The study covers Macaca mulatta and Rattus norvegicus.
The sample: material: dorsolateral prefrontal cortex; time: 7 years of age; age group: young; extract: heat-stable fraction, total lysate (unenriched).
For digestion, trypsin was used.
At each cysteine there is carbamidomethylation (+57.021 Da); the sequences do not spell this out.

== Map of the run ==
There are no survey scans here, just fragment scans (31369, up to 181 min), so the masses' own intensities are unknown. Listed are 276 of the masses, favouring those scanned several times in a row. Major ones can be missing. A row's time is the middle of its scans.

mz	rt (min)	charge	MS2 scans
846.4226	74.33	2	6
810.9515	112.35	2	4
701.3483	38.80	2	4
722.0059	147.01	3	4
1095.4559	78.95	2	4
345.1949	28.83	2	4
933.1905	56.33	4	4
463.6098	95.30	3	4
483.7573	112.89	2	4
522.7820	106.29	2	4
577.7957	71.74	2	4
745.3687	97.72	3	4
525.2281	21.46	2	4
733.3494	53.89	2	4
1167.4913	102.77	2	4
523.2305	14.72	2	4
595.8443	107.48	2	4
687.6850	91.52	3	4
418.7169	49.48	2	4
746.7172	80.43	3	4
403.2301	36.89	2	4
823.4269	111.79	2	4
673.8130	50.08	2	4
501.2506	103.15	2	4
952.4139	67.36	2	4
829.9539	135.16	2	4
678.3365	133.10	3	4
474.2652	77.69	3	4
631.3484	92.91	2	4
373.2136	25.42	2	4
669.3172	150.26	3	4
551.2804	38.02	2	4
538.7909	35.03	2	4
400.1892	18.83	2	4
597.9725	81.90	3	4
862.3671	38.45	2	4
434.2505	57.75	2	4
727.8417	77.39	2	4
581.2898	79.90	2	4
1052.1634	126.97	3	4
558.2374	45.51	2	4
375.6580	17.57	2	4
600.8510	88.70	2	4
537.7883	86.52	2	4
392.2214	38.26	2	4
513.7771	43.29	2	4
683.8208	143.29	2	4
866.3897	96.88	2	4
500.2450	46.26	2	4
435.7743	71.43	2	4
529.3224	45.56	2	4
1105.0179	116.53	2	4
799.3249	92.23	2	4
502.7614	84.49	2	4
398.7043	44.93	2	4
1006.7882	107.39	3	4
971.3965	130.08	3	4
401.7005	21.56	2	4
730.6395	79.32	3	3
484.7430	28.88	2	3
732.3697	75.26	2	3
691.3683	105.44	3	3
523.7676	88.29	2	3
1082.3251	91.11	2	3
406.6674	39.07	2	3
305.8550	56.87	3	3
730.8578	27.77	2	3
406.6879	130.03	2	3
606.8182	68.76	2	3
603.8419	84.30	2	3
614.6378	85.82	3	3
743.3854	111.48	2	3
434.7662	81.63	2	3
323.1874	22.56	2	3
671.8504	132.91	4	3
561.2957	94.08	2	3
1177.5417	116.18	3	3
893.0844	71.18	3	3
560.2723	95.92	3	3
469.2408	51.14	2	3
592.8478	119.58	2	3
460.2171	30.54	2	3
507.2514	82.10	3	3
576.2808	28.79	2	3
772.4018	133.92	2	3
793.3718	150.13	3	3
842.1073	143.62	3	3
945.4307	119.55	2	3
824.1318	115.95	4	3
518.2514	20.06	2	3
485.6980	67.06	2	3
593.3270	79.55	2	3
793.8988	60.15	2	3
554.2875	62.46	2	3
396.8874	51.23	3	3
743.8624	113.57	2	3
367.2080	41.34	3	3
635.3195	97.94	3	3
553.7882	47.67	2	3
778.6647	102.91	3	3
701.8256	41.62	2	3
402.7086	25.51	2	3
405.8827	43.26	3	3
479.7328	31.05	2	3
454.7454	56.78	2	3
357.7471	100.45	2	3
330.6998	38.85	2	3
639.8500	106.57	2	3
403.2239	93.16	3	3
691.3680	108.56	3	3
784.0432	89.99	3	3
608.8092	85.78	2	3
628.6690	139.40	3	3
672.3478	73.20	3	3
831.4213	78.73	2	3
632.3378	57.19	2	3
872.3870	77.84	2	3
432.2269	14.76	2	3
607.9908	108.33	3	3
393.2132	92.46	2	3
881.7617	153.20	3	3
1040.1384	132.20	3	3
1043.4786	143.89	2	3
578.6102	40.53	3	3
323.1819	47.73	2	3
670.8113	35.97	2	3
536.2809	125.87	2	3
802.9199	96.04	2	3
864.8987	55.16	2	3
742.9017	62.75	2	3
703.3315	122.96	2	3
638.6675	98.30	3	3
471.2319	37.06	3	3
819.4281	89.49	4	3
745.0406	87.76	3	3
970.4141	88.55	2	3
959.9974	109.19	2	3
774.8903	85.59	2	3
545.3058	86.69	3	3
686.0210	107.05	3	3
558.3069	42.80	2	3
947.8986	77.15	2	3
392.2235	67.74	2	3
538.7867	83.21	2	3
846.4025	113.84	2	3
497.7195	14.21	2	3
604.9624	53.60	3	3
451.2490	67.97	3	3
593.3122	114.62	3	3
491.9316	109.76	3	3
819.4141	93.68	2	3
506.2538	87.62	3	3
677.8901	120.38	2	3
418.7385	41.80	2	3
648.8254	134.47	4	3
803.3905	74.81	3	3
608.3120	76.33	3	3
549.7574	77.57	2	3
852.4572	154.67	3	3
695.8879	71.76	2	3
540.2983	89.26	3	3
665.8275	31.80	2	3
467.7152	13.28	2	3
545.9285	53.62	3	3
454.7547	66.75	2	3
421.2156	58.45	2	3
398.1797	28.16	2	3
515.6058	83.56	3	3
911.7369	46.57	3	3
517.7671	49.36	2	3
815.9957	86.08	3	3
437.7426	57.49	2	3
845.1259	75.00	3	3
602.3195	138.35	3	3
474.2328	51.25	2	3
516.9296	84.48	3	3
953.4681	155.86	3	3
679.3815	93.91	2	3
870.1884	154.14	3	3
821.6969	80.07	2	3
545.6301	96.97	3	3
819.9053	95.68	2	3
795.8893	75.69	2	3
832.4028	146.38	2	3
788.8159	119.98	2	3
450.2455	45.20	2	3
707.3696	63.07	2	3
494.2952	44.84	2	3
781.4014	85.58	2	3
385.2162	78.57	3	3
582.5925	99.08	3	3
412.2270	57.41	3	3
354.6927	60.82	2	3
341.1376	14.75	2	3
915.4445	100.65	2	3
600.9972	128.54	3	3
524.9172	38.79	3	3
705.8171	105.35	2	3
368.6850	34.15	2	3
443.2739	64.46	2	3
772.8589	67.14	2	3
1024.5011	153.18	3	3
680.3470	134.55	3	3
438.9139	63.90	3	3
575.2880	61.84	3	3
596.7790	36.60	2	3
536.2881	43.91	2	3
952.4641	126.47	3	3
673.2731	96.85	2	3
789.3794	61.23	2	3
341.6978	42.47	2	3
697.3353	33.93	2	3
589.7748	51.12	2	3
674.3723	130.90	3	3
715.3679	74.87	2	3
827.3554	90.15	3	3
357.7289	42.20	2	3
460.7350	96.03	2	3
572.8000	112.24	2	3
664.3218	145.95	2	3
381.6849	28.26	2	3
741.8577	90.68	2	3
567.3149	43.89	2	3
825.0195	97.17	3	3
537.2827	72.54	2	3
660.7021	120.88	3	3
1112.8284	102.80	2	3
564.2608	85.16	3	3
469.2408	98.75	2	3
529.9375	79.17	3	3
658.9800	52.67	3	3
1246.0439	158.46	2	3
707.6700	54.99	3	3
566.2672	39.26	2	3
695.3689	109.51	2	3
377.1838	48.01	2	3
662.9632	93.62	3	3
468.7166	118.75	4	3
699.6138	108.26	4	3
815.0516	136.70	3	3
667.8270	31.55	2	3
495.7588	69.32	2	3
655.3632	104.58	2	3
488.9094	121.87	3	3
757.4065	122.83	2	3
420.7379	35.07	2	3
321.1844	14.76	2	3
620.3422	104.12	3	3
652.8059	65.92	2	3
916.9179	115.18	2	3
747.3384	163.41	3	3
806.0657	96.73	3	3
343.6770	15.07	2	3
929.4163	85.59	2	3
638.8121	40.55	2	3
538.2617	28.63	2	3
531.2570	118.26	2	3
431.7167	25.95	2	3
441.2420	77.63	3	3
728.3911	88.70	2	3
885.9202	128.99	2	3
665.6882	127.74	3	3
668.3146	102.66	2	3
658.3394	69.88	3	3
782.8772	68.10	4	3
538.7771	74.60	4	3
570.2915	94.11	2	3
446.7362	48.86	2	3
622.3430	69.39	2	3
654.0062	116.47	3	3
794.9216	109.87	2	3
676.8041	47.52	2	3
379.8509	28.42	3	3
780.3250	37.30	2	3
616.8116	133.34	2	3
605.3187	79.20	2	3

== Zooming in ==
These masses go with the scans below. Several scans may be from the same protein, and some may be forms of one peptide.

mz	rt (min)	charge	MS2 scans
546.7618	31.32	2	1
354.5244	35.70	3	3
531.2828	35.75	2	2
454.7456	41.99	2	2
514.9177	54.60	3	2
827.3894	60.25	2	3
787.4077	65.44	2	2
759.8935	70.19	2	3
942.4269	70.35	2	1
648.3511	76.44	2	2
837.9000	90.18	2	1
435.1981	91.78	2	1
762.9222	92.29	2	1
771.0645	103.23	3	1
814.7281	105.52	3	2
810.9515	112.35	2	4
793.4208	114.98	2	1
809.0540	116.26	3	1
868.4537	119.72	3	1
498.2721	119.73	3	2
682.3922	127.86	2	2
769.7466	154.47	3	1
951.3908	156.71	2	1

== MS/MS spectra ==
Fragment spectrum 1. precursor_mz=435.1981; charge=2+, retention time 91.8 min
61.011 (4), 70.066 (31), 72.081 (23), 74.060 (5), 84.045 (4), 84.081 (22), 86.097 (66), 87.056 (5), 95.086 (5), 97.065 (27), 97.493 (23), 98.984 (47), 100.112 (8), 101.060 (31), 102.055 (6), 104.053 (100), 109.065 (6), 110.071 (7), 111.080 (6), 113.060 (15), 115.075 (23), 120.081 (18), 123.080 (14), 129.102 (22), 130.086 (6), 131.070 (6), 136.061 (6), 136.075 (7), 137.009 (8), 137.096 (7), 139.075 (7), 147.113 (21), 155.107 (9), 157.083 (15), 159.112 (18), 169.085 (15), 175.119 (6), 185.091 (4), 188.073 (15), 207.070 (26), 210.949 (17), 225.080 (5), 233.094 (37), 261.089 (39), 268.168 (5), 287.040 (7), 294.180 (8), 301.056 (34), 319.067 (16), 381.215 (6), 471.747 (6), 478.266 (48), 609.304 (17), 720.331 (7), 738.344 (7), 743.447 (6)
Peaks accounted for:
  147.113 y1 +K
  294.180 y2 +F
  381.215 y3 +S
  478.266 y4 +P
  609.304 y5 +M
  738.344 y6 +E
  261.089 b2 +ME
  129.102 y1-H2O
  130.086 y1-NH3
  720.331 y6-H2O
  233.094 a2
  70.066 Imm-P
  84.045 Imm-E-H2O
  84.081 Imm-K-NH3
  102.055 Imm-E
  104.053 Imm-M
  120.081 Imm-F
Interpretation: MEMPSFK
Estimated confidence: high, 99%

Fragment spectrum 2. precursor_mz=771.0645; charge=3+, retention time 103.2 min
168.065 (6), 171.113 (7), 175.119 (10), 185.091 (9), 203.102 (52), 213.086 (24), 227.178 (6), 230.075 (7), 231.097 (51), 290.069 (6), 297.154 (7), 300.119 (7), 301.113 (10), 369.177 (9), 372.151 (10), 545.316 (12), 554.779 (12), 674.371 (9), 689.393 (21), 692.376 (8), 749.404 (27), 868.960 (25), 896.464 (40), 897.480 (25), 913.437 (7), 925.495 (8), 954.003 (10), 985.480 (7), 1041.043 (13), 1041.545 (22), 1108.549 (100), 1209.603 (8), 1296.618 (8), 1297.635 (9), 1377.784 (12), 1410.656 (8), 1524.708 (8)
Peaks accounted for:
  674.371 y6
  1377.784 y12
  689.393 y12(2+)
  868.960 y15(2+) +ETE
  925.495 y16(2+) +I
  954.003 y17(2+) +G
  1041.043 y19(2+) +SS
  231.097 b2 +TE
  1524.708 b14
  213.086 b2-H2O
  300.119 b3-H2O
  203.102 a2
  1041.545 y19(2+) iso1
Interpretation: TESSGIETEPTVHRLPLSTEK
Estimated confidence: fairly high, 90%
Probably co-isolated: IGGDAATTVNNSTPDFGFGGQKR [z=3] - b2 171.113, y1 175.119, y5 545.316, y6 692.376, y7 749.404, y8 896.464, y10 1108.549, y11 1209.603

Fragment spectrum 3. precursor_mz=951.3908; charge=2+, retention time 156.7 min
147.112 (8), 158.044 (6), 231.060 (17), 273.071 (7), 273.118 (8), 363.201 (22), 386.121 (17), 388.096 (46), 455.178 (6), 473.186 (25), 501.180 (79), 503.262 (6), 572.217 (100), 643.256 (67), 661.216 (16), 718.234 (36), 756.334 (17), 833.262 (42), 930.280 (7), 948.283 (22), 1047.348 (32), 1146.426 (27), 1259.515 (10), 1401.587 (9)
Peaks accounted for:
  147.112 y1 +K
  833.262 y7
  948.283 y8 +D
  1047.348 y9 +V
  1146.426 y10 +V
  1259.515 y11 +L
  1401.587 y13 +AA
  158.044 b1 +[Acetyl]-D
  273.071 b2 +D
  388.096 b3 +D
  501.180 b4 +I
  572.217 b5 +A
  643.256 b6 +A
  756.334 b7 +L
  930.280 y8-H2O
  473.186 a4
  231.060 DD internal
Interpretation: [Acetyl]-DDDIAALVVDNGS[Phospho]GMCK
Estimated confidence: high, 99%

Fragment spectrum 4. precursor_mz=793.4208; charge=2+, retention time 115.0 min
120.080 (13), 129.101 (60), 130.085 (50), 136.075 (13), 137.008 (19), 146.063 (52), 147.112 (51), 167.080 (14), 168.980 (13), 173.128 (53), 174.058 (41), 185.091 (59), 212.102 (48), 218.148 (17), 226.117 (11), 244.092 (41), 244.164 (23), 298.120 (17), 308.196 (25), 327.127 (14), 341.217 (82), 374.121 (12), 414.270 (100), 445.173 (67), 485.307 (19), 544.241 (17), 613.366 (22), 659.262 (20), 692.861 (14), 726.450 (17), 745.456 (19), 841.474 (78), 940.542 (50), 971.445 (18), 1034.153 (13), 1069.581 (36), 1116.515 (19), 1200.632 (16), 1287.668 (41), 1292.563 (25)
Peaks accounted for:
  147.112 y1 +K
  218.148 y2 +A
  414.270 y4 +PV
  485.307 y5 +A
  613.366 y6 +Q
  726.450 y7 +I
  841.474 y8 +D
  940.542 y9 +V
  1069.581 y10 +E
  1200.632 y11 +M
  1287.668 y12 +S
  692.861 y13(2+) +P
  129.101 y1-H2O
  130.085 y1-NH3
  173.128 a2
  167.080 PS-H2O internal
  185.091 PS internal
  445.173 PSME internal
  544.241 PSMEV internal
Interpretation: SLPSMEVDIQAPVAK with an M+1 precursor
Estimated confidence: high, 99%

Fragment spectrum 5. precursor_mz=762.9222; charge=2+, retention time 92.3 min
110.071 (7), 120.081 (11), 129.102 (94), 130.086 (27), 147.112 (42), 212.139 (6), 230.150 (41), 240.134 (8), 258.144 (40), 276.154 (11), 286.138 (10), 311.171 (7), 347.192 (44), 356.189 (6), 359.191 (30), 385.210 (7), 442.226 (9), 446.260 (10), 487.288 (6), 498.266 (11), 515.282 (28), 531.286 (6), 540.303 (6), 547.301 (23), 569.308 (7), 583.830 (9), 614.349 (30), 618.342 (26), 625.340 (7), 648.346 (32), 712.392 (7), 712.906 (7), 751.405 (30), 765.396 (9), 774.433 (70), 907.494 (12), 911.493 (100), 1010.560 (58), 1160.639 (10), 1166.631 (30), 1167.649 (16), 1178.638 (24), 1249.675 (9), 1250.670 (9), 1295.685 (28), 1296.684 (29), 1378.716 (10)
Peaks accounted for:
  147.112 y1 +K
  276.154 y2 +E
  347.192 y3 +A
  446.260 y4 +V
  547.301 y5 +T
  618.342 y6 +A
  774.433 y8 +GV
  911.493 y9 +H
  1010.560 y10 +V
  1166.631 y12 +GV
  583.830 y12(2+)
  1295.685 y13 +E
  648.346 y13(2+)
  712.392 y14(2+) +K
  230.150 b2 +TK
  359.191 b3 +E
  515.282 b5 +GV
  614.349 b6 +V
  751.405 b7 +H
  907.494 b9 +GV
  540.303 b11(2+) +AT
  1178.638 b12 +V
  1249.675 b13 +A
  625.340 b13(2+)
  1378.716 b14 +E
  129.102 y1-H2O
  130.086 y1-NH3
  258.144 y2-H2O
  212.139 b2-H2O
  531.286 b11-H2O(2+)
  1160.639 b12-H2O
  487.288 a5
  286.138 EGV internal
  110.071 Imm-H
  1250.670 b13 iso1
  1296.684 y13 iso1
Interpretation: TKEGVVHGVATVAEK
Estimated confidence: high, 99%

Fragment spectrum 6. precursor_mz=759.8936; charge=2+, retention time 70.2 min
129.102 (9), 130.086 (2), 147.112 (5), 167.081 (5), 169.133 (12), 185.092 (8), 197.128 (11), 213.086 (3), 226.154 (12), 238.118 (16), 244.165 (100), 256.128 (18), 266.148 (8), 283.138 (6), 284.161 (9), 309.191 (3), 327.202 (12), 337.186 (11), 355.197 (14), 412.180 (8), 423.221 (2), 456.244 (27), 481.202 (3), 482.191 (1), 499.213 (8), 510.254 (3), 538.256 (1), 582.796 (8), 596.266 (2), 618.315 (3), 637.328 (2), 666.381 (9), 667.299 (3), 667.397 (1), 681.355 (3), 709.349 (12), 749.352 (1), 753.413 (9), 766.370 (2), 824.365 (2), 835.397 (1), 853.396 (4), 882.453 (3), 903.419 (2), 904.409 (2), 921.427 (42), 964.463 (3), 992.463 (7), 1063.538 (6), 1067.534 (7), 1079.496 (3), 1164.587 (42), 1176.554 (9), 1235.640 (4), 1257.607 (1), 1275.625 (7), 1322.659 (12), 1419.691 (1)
Peaks accounted for:
  147.112 y1 +K
  244.165 y2 +P
  456.244 y4 +PD
  666.381 y6 +PI
  753.413 y7 +S
  882.453 y8 +E
  1067.534 y10 +GQ
  1164.587 y11 +P
  582.796 y11(2+)
  618.315 y12(2+) +A
  1322.659 y13 +S
  197.128 b2 +VP
  284.161 b3 +S
  355.197 b4 +A
  637.328 b7 +PGQ
  766.370 b8 +E
  853.396 b9 +S
  1063.538 b11 +PI
  1275.625 b13 +PD
  129.102 y1-H2O
  130.086 y1-NH3
  226.154 y2-H2O
  266.148 b3-H2O
  337.186 b4-H2O
  835.397 b9-H2O
  1257.607 b13-H2O
  169.133 a2
  327.202 a4
  167.081 PS-H2O internal
  185.092 PS internal
  213.086 PD internal
  238.118 PSA-H2O internal
  256.128 PSA internal
  283.138 PGQ internal
  412.180 PGQE internal
  423.221 PIPD internal
  499.213 PGQES internal
  538.256 PSAPGQ internal
  596.266 PGQESP internal
Interpretation: VPSAPGQESPIPDPK
Estimated confidence: high, 99%

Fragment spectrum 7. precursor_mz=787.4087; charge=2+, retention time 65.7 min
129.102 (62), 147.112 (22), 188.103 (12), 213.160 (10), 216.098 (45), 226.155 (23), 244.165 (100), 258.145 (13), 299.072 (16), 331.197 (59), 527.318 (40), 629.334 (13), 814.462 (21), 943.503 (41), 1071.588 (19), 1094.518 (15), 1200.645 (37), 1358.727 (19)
Peaks accounted for:
  147.112 y1 +K
  244.165 y2 +P
  331.197 y3 +S
  527.318 y5 +PV
  814.462 y8 +LSS
  943.503 y9 +E
  1200.645 y11 +EK
  216.098 b2 +NT
  129.102 y1-H2O
  226.155 y2-H2O
  188.103 a2
  258.145 EK internal
Interpretation: NTSAEKELSSPVSPK
Estimated confidence: high, 99%

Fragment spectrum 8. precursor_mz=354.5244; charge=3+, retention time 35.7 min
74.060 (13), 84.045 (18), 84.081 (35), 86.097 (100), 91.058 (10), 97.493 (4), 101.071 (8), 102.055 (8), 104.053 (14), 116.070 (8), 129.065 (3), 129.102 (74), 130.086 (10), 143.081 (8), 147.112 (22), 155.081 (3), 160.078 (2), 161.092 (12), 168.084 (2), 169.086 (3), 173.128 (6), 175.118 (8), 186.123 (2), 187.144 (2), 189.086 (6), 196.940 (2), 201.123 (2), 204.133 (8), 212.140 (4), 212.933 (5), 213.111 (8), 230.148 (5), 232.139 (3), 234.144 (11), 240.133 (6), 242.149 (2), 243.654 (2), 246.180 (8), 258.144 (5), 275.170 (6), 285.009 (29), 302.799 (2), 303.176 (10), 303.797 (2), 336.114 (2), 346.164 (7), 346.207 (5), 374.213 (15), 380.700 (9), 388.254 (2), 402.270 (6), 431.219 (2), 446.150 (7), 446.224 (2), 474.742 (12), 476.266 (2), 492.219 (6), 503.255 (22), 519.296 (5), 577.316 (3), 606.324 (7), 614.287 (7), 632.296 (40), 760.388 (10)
Peaks accounted for:
  175.118 y1 +R
  232.139 y2 +G
  303.176 y3 +A
  374.213 y4 +A
  503.255 y5 +E
  632.296 y6 +E
  760.388 y7 +K
  380.700 y7(2+)
  431.219 y8(2+) +T
  474.742 y9(2+) +S
  201.123 b2 +LS
  614.287 y6-H2O
  173.128 a2
  446.224 STKE internal
  74.060 Imm-T
  84.045 Imm-E-H2O
  84.081 Imm-K-NH3
  86.097 Imm-L/I
  102.055 Imm-E
Interpretation: LSTKEEAAGR
Estimated confidence: high, 99%

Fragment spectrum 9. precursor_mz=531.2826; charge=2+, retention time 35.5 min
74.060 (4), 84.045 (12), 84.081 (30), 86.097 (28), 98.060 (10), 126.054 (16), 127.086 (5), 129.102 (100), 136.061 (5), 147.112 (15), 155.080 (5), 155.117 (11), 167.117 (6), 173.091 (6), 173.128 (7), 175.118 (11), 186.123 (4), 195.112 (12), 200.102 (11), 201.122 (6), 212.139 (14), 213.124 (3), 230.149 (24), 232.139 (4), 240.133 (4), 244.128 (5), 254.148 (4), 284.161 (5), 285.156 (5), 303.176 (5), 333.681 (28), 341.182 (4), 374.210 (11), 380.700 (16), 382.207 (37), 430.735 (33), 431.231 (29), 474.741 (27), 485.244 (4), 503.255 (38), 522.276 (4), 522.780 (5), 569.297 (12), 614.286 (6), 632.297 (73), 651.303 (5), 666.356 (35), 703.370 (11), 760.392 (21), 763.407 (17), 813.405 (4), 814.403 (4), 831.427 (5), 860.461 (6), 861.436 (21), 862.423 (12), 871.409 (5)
The same neutral mass as scan 8, in a different charge state and at about the same time. Recurring here: scan 8's y2, y3, y4, y5, y6, y7, y7(2+) and y9(2+).
Peaks accounted for:
  175.118 y1 +R
  232.139 y2 +G
  303.176 y3 +A
  374.210 y4 +A
  503.255 y5 +E
  632.297 y6 +E
  760.392 y7 +K
  380.700 y7(2+)
  861.436 y8 +T
  474.741 y9(2+) +S
  201.122 b2 +LS
  485.244 y5-H2O
  614.286 y6-H2O
  284.161 b3-H2O
  813.405 b8-NH3
  173.128 a2
  522.276 p-H2O(2+)
  200.102 AAG internal
  74.060 Imm-T
  84.045 Imm-E-H2O
  84.081 Imm-K-NH3
  86.097 Imm-L/I
  522.780 p-H2O(2+) iso1
  814.403 b8-NH3 iso1
Interpretation: LSTKEEAAGR
Estimated confidence: high, 99%

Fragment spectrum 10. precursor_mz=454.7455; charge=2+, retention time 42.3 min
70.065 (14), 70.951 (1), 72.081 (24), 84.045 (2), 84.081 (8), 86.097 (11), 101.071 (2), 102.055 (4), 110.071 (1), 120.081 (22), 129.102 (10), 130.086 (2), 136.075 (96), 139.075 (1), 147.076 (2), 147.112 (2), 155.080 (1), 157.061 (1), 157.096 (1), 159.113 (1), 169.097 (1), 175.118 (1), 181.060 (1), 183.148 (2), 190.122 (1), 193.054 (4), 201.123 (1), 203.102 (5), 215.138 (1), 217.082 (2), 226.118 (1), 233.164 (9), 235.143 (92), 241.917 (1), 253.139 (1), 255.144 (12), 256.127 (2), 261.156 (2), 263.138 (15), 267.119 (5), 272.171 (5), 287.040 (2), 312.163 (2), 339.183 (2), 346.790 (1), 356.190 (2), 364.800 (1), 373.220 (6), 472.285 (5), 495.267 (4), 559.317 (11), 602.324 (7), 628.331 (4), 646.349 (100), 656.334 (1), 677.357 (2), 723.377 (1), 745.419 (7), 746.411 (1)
Peaks accounted for:
  175.118 y1 +R
  272.171 y2 +P
  373.220 y3 +T
  472.285 y4 +V
  559.317 y5 +S
  646.349 y6 +S
  745.419 y7 +V
  263.138 b2 +YV
  255.144 y2-NH3
  356.190 y3-NH3
  235.143 a2
  201.123 VT internal
  70.065 Imm-P
  72.081 Imm-V
  136.075 Imm-Y
Interpretation: YVSSVTPR
Estimated confidence: high, 99%

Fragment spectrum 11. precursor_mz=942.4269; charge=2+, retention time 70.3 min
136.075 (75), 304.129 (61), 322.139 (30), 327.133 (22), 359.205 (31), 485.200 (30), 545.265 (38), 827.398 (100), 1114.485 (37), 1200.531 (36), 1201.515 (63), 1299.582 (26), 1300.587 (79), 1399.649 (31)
Peaks accounted for:
  359.205 y3 +PSR
  545.265 y5 +GE
  1114.485 y11
  1201.515 y12 +S
  1300.587 y13 +V
  1399.649 y14 +V
  322.139 b3 +ASY
  485.200 b4 +Y
  827.398 b8
  304.129 b3-H2O
  327.133 YY internal
  136.075 Imm-Y
Interpretation: ASYYVVSGN[Deamidated]DPANGEPSR
Estimated confidence: medium, 75%
Not ruled out: ASYYVVSGNDPAN[Deamidated]GEPSR (very low, 10%); other (very low, 15%)
The site of the modification is ambiguous.

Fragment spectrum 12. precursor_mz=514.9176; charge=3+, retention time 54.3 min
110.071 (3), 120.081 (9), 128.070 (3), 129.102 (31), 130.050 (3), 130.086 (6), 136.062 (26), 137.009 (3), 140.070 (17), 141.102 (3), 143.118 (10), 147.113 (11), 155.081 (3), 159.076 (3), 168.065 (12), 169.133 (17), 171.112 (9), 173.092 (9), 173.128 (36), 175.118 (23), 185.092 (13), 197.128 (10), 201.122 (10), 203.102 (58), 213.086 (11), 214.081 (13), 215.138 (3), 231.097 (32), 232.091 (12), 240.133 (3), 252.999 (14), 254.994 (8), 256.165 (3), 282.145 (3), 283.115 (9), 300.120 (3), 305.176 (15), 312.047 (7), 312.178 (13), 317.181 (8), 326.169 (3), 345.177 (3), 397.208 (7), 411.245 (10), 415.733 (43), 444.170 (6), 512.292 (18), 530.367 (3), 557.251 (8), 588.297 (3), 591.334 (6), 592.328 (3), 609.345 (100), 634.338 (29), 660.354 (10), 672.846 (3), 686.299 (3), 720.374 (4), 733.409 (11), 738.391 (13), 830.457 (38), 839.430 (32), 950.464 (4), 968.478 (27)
Against scan 2, this peptide measures about 768.44 Da lighter. The peaks in common include that scan's b2. Moved by the same mass, divided by the ion's charge: that scan's y12 to 609.345 (y5 here), y12(2+) to 305.176 (y5(2+) here).
Peaks accounted for:
  175.118 y1 +R
  312.178 y2 +H
  411.245 y3 +V
  512.292 y4 +T
  609.345 y5 +P
  305.176 y5(2+)
  738.391 y6 +E
  839.430 y7 +T
  968.478 y8 +E
  231.097 b2 +TE
  591.334 y5-H2O
  720.374 y6-H2O
  950.464 y8-H2O
  213.086 b2-H2O
  300.120 b3-H2O
  444.170 b5-H2O
  557.251 b6-H2O
  686.299 b7-H2O
  203.102 a2
  143.118 GI-CO internal
  171.112 GI internal
  173.128 TV-CO internal
  201.122 TV internal
  214.081 SSG-H2O internal
  232.091 SSG internal
  345.177 SSGI internal
  110.071 Imm-H
Interpretation: TESSGIETEPTVHR
Estimated confidence: high, 99%

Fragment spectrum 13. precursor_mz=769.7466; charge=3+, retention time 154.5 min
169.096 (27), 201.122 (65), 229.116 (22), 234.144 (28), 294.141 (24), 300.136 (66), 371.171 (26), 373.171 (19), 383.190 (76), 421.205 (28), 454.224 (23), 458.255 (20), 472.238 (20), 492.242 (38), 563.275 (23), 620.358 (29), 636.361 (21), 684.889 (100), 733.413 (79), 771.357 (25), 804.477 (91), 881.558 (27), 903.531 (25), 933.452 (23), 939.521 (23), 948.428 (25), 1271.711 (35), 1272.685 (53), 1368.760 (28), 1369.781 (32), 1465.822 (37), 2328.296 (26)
Peaks accounted for:
  234.144 y2 +SK
  620.358 y6
  804.477 y8 +AI
  1271.711 y13
  636.361 y13(2+)
  1368.760 y14 +P
  684.889 y14(2+)
  1465.822 y15 +P
  733.413 y15(2+)
  229.116 b2 +EV
  472.238 b5 +TAA
  771.357 b8 +PAM
  383.190 b4-H2O
  454.224 b5-H2O
  201.122 a2
  169.096 AP internal
  300.136 PAM internal
  371.171 APAM internal
  421.205 PPPE internal
  492.242 PPPEA internal
Interpretation: EVTAAPAMAPPPEAAVAITTALSK
Estimated confidence: fairly high, 90%

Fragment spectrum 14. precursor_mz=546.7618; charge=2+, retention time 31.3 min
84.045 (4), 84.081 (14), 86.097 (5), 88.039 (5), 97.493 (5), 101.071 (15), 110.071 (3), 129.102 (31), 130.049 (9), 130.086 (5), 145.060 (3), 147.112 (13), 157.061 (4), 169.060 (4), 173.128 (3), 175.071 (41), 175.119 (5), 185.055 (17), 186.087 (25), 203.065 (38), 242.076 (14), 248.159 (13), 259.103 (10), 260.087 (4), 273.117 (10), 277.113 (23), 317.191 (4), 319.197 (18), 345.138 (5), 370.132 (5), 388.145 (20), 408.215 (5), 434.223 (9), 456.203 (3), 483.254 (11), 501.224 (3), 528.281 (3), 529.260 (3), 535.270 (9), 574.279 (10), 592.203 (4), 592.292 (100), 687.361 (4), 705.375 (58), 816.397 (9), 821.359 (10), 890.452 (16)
Peaks accounted for:
  147.112 y1 +K
  248.159 y2 +T
  319.197 y3 +A
  434.223 y4 +D
  535.270 y5 +T
  592.292 y6 +G
  705.375 y7 +L
  890.452 y9 +GQ
  203.065 b2 +DS
  260.087 b3 +G
  388.145 b4 +Q
  501.224 b5 +L
  129.102 y1-H2O
  130.086 y1-NH3
  574.279 y6-H2O
  687.361 y7-H2O
  408.215 y8-H2O(2+)
  185.055 b2-H2O
  242.076 b3-H2O
  370.132 b4-H2O
  88.039 a1
  175.071 a2
  145.060 SG internal
  186.087 GQ internal
  273.117 SGQ internal
  345.138 GTDA internal
  84.045 Imm-Q-NH3
  84.081 Imm-K-NH3
  86.097 Imm-L/I
  101.071 Imm-Q
Interpretation: DSGQLGTDATK
Estimated confidence: high, 99%

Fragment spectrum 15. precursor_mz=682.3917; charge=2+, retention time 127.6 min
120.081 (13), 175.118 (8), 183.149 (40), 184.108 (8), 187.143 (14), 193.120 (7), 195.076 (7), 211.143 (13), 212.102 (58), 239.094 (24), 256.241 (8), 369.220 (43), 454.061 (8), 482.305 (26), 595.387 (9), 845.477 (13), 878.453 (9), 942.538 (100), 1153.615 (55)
Peaks accounted for:
  175.118 y1 +R
  369.220 y3 +PP
  482.305 y4 +L
  595.387 y5 +L
  845.477 y7 +SY
  942.538 y8 +P
  1153.615 y10 +PN
  211.143 b2 +PL
  183.149 a2
  184.108 PN-CO internal
  212.102 PN internal
Interpretation: PLPNPSYLLPPR
Estimated confidence: high, 99%

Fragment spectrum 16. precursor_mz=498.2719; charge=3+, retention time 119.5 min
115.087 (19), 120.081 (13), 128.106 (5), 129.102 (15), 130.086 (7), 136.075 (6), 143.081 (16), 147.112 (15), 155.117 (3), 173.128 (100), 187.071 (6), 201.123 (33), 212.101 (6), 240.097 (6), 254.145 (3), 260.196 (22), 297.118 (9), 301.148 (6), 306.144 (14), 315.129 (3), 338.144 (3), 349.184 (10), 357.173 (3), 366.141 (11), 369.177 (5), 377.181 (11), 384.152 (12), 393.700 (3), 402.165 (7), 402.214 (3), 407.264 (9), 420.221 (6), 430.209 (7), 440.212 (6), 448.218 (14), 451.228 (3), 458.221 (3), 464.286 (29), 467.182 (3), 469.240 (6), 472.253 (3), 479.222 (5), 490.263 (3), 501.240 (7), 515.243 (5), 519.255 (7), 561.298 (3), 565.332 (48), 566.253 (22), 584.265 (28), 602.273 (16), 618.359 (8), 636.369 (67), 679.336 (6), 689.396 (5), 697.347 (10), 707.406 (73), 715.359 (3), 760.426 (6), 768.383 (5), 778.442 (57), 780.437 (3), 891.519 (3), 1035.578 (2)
Peaks accounted for:
  147.112 y1 +K
  260.196 y2 +I
  407.264 y3 +F
  464.286 y4 +G
  565.332 y5 +T
  636.369 y6 +A
  707.406 y7 +A
  778.442 y8 +A
  891.519 y9 +I
  1035.578 y11 +GS
  201.123 b2 +TV
  458.221 b5 +EGA
  515.243 b6 +G
  602.273 b7 +S
  715.359 b8 +I
  129.102 y1-H2O
  130.086 y1-NH3
  618.359 y6-H2O
  689.396 y7-H2O
  760.426 y8-H2O
  369.177 b4-H2O
  440.212 b5-H2O
  584.265 b7-H2O
  697.347 b8-H2O
  768.383 b9-H2O
  173.128 a2
  115.087 AA-CO internal
  143.081 AA internal
  187.071 EG internal
  301.148 AATG internal
  306.144 TGF internal
  315.129 EGAG internal
  357.173 VEGA internal
  377.181 ATGF internal
  120.081 Imm-F
Interpretation: TVEGAGSIAAATGFIK
Estimated confidence: high, 99%

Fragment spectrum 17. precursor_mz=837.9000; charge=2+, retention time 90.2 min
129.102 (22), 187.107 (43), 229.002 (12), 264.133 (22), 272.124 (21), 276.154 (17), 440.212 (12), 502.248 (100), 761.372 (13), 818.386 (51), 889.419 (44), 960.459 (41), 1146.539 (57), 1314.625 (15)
Peaks accounted for:
  276.154 y2 +EK
  502.248 y4 +PE
  761.372 y7 +TSA
  818.386 y8 +G
  889.419 y9 +A
  960.459 y10 +A
  1146.539 y11 +W
  272.124 b3 +DVG
  129.102 y1-H2O
  1314.625 y13-H2O
  187.107 a2
Interpretation: DVGASVWAAGTSAPEEK
Estimated confidence: high, 99%

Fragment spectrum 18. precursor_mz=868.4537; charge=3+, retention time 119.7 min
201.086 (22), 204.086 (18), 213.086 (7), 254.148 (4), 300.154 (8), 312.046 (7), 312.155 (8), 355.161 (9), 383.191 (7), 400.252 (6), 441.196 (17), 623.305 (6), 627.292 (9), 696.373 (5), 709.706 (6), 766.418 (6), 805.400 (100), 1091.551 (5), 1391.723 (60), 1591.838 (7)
Peaks accounted for:
  400.252 y4
  766.418 y7 +HQT
  1391.723 y13
  1591.838 y15 +SL
  201.086 b2 +AE
  300.154 b3 +V
  1091.551 y10-NH3
  383.191 b4-H2O
  213.086 PD internal
  254.148 PGV internal
  312.155 PDV internal
  441.196 PDVE internal
  627.292 PDVEVS internal
Interpretation: AEVTAPDVEVSLPSVQVDHQTPGVK with an M+1 precursor
Estimated confidence: fairly high, 90%

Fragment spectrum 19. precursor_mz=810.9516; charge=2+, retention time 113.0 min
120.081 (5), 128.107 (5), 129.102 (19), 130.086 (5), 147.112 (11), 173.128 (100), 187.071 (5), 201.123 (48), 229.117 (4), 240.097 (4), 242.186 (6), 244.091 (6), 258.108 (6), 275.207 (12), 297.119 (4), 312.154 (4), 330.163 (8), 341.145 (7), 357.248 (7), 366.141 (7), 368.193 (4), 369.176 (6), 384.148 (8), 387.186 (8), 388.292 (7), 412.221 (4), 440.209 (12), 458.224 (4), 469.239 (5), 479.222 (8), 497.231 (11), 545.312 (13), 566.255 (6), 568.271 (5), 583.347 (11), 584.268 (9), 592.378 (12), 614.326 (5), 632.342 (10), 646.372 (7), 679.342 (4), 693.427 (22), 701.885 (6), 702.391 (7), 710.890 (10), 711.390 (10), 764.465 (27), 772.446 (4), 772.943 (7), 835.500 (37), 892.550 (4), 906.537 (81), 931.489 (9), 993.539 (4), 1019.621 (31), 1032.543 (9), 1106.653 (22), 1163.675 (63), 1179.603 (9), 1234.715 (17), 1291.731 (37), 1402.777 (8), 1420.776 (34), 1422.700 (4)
Compared with scan 16, this peptide measures about 128.09 Da heavier. Recurring here: scan 16's b2, b5 and y1. Shifted by that mass: that scan's y2 to 388.292 (y3 here), y4 to 592.378 (y5 here), y5 to 693.427 (y6 here), y6 to 764.465 (y7 here), y7 to 835.500 (y8 here).
Peaks accounted for:
  147.112 y1 +K
  275.207 y2 +K
  388.292 y3 +I
  592.378 y5 +GF
  693.427 y6 +T
  764.465 y7 +A
  835.500 y8 +A
  906.537 y9 +A
  1019.621 y10 +I
  1106.653 y11 +S
  1163.675 y12 +G
  1234.715 y13 +A
  1291.731 y14 +G
  646.372 y14(2+)
  1420.776 y15 +E
  710.890 y15(2+)
  201.123 b2 +TV
  330.163 b3 +E
  387.186 b4 +G
  458.224 b5 +A
  129.102 y1-H2O
  130.086 y1-NH3
  545.312 y11-NH3(2+)
  701.885 y15-H2O(2+)
  312.154 b3-H2O
  369.176 b4-H2O
  440.209 b5-H2O
  497.231 b6-H2O
  584.268 b7-H2O
  173.128 a2
  187.071 EG internal
  229.117 VE internal
  240.097 EGA-H2O internal
  242.186 IK internal
  258.108 EGA internal
  120.081 Imm-F
  702.391 y15-H2O(2+) iso1
  711.390 y15(2+) iso1
Interpretation: TVEGAGSIAAATGFIKK
Estimated confidence: high, 99%

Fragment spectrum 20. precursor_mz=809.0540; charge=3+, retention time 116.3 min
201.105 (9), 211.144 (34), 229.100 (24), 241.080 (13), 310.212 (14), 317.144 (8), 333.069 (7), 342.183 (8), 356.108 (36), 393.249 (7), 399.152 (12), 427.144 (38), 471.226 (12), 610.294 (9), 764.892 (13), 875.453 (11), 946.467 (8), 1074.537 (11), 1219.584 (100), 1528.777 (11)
Peaks accounted for:
  1219.584 y11
  610.294 y11(2+)
  1528.777 y14 +PLV
  764.892 y14(2+)
  241.080 b2 +[Gln->pyro-Glu]-QE
  356.108 b3 +D
  427.144 b4 +A
  399.152 a4
  201.105 PM-CO internal
  211.144 PL internal
  229.100 PM internal
  310.212 PLV internal
  342.183 PMI internal
  471.226 PMIE internal
Interpretation: [Gln->pyro-Glu]-QEDAPMIEPLVPEETKQSSGEK
Estimated confidence: low, 60%
Not ruled out: other (low, 40%)

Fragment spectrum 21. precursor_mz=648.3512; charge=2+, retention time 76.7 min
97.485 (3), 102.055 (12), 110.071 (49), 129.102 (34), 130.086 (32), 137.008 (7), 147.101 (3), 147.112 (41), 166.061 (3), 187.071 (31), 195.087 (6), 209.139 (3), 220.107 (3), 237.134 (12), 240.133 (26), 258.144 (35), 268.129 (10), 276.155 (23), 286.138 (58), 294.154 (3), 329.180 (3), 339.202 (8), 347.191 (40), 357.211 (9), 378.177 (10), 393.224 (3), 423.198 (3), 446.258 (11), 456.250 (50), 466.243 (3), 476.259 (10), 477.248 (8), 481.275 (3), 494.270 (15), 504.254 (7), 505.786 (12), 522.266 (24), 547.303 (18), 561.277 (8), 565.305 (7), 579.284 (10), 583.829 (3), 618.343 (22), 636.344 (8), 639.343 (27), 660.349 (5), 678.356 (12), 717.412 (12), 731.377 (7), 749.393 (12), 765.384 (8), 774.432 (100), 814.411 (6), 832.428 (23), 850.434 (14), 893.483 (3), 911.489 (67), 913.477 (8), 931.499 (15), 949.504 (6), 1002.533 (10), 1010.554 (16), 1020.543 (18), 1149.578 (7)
Compared with scan 5, this peptide measures about 229.14 Da lighter. Recurring here: that scan's y3, y4, y5, y6, y8, y9, y10 and y12(2+). Moved by the same mass: scan 5's b5 to 286.138 (b3 here), b7 to 522.266 (b5 here), b9 to 678.356 (b7 here), b12 to 949.504 (b10 here), b13 to 1020.543 (b11 here).
Peaks accounted for:
  147.112 y1 +K
  276.155 y2 +E
  347.191 y3 +A
  446.258 y4 +V
  547.303 y5 +T
  618.343 y6 +A
  717.412 y7 +V
  774.432 y8 +G
  911.489 y9 +H
  456.250 y9(2+)
  1010.554 y10 +V
  505.786 y10(2+)
  583.829 y12(2+) +GV
  187.071 b2 +EG
  286.138 b3 +V
  522.266 b5 +VH
  579.284 b6 +G
  678.356 b7 +V
  749.393 b8 +A
  850.434 b9 +T
  949.504 b10 +V
  1020.543 b11 +A
  1149.578 b12 +E
  129.102 y1-H2O
  130.086 y1-NH3
  329.180 y3-H2O
  893.483 y9-H2O
  268.129 b3-H2O
  504.254 b5-H2O
  561.277 b6-H2O
  660.349 b7-H2O
  731.377 b8-H2O
  832.428 b9-H2O
  931.499 b10-H2O
  1002.533 b11-H2O
  102.055 a1
  258.144 a3
  494.270 a5
  639.343 p-H2O(2+)
  195.087 HG internal
  209.139 VH-CO internal
  237.134 VH internal
  294.154 VHG internal
  393.224 GVVH internal
  110.071 Imm-H
Interpretation: EGVVHGVATVAEK
Estimated confidence: high, 99%

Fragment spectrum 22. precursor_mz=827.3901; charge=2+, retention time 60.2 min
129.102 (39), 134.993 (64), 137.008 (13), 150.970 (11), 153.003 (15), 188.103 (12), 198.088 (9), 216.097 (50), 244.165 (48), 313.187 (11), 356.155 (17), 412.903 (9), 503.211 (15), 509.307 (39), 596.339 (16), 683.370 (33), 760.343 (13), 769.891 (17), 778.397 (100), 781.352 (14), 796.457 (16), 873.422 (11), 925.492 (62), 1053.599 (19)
Peaks accounted for:
  244.165 y2 +PK
  781.352 y7
  216.097 b2 +NT
  503.211 b5 +SAE
  760.343 b7 +KE
  873.422 b8 +L
  129.102 y1-H2O
  313.187 y3-H3PO4
  509.307 y5-H3PO4
  596.339 y6-H3PO4
  683.370 y7-H3PO4
  796.457 y8-H3PO4
  925.492 y9-H3PO4
  1053.599 y10-H3PO4
  198.088 b2-H2O
  356.155 b4-H2O
  188.103 a2
  778.397 p-H3PO4(2+)
Interpretation: NTSAEKELSSPVS[Phospho]PK
Estimated confidence: high, 99%

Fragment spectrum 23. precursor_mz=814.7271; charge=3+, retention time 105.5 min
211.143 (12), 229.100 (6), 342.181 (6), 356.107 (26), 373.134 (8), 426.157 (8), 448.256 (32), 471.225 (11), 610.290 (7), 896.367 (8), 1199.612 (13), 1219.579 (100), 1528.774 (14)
Peaks accounted for:
  1219.579 y11
  610.290 y11(2+)
  1528.774 y14 +PLV
  373.134 b3 +QED
  356.107 b3-NH3
  426.157 b4-H2O
  896.367 b8-H2O
  211.143 PL internal
  229.100 PM internal
  471.225 PMIE internal
Interpretation: QEDAPMIEPLVPEETKQSSGEK
Estimated confidence: low, 60%
Not ruled out: other (low, 40%)

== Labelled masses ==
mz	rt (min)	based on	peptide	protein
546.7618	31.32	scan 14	DSGQLGTDATK	EPB41L2
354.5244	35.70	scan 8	LSTKEEAAGR	Microtubule associated protein 1A (G7MX09)
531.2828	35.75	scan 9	LSTKEEAAGR	Microtubule associated protein 1A (G7MX09)
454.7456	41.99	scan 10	YVSSVTPR	MAPT
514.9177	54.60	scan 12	TESSGIETEPTVHR	4.1B (A0A8J8YRG2)
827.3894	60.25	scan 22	NTSAEKELSSPVS[Phospho]PK	Microtubule associated protein 1A (G7MX09)
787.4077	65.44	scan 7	NTSAEKELSSPVSPK	Microtubule associated protein 1A (G7MX09)
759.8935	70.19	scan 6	VPSAPGQESPIPDPK	Microtubule associated protein 1A (G7MX09)
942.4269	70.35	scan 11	ASYYVVSGN[Deamidated]DPANGEPSR (site uncertain)	Microtubule associated protein 1A (G7MX09)
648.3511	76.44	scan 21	EGVVHGVATVAEK	SNCA
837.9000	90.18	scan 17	DVGASVWAAGTSAPEEK	PPP6R2
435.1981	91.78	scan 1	MEMPSFK	AHNAK2
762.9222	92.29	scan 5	TKEGVVHGVATVAEK	SNCA
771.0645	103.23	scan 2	TESSGIETEPTVHRLPLSTEK	4.1B (A0A8J8YRG2)
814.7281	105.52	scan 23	QEDAPMIEPLVPEETKQSSGEK (uncertain)	4.1B (A0A8J8YRG2), if the peptide is right
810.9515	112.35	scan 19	TVEGAGSIAAATGFIKK	SNCA
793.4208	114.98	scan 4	SLPSMEVDIQAPVAK with an M+1 precursor	AHNAK2
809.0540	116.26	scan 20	[Gln->pyro-Glu]-QEDAPMIEPLVPEETKQSSGEK (uncertain)	4.1B (A0A8J8YRG2), if the peptide is right
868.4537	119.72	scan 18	AEVTAPDVEVSLPSVQVDHQTPGVK with an M+1 precursor	AHNAK2
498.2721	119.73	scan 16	TVEGAGSIAAATGFIK	SNCA
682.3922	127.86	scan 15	PLPNPSYLLPPR	INA
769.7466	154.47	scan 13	EVTAAPAMAPPPEAAVAITTALSK	PPP6R2
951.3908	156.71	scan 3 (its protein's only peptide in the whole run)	[Acetyl]-DDDIAALVVDNGS[Phospho]GMCK	Actb (rests on one peptide)

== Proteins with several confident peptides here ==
- Scans 1, 4 and 18: 3 peptides of AHNAK nucleoprotein 2 (AHNAK2, A0A5F7ZVU6). These scans cover residues 1348-1362, 1503-1527 and 2274-2280 of its 5953 residues.
- Scans 2 and 12: 2 peptides of 4.1B (EGK_09544, A0A8J8YRG2). These scans cover residues 830-850 of its 1087 residues. Scans 20 and 23 may belong here too.
- Scans 5, 16, 19 and 21: 4 peptides of Alpha-synuclein (SNCA, P61143). These scans cover residues 44-58 and 81-97 of its 140 residues.
- Scans 6, 7, 8, 9, 11 and 22: 4 peptides of Microtubule associated protein 1A (EGK_17426, G7MX09). These scans cover residues 2091-2105, 2281-2305 and 2906-2923 of its 2992 residues.
- Scans 13 and 17: 2 peptides of Protein phosphatase 6 regulatory subunit 2 (PPP6R2, F7EEC3). These scans cover residues 737-753 and 881-904 of its 962 residues.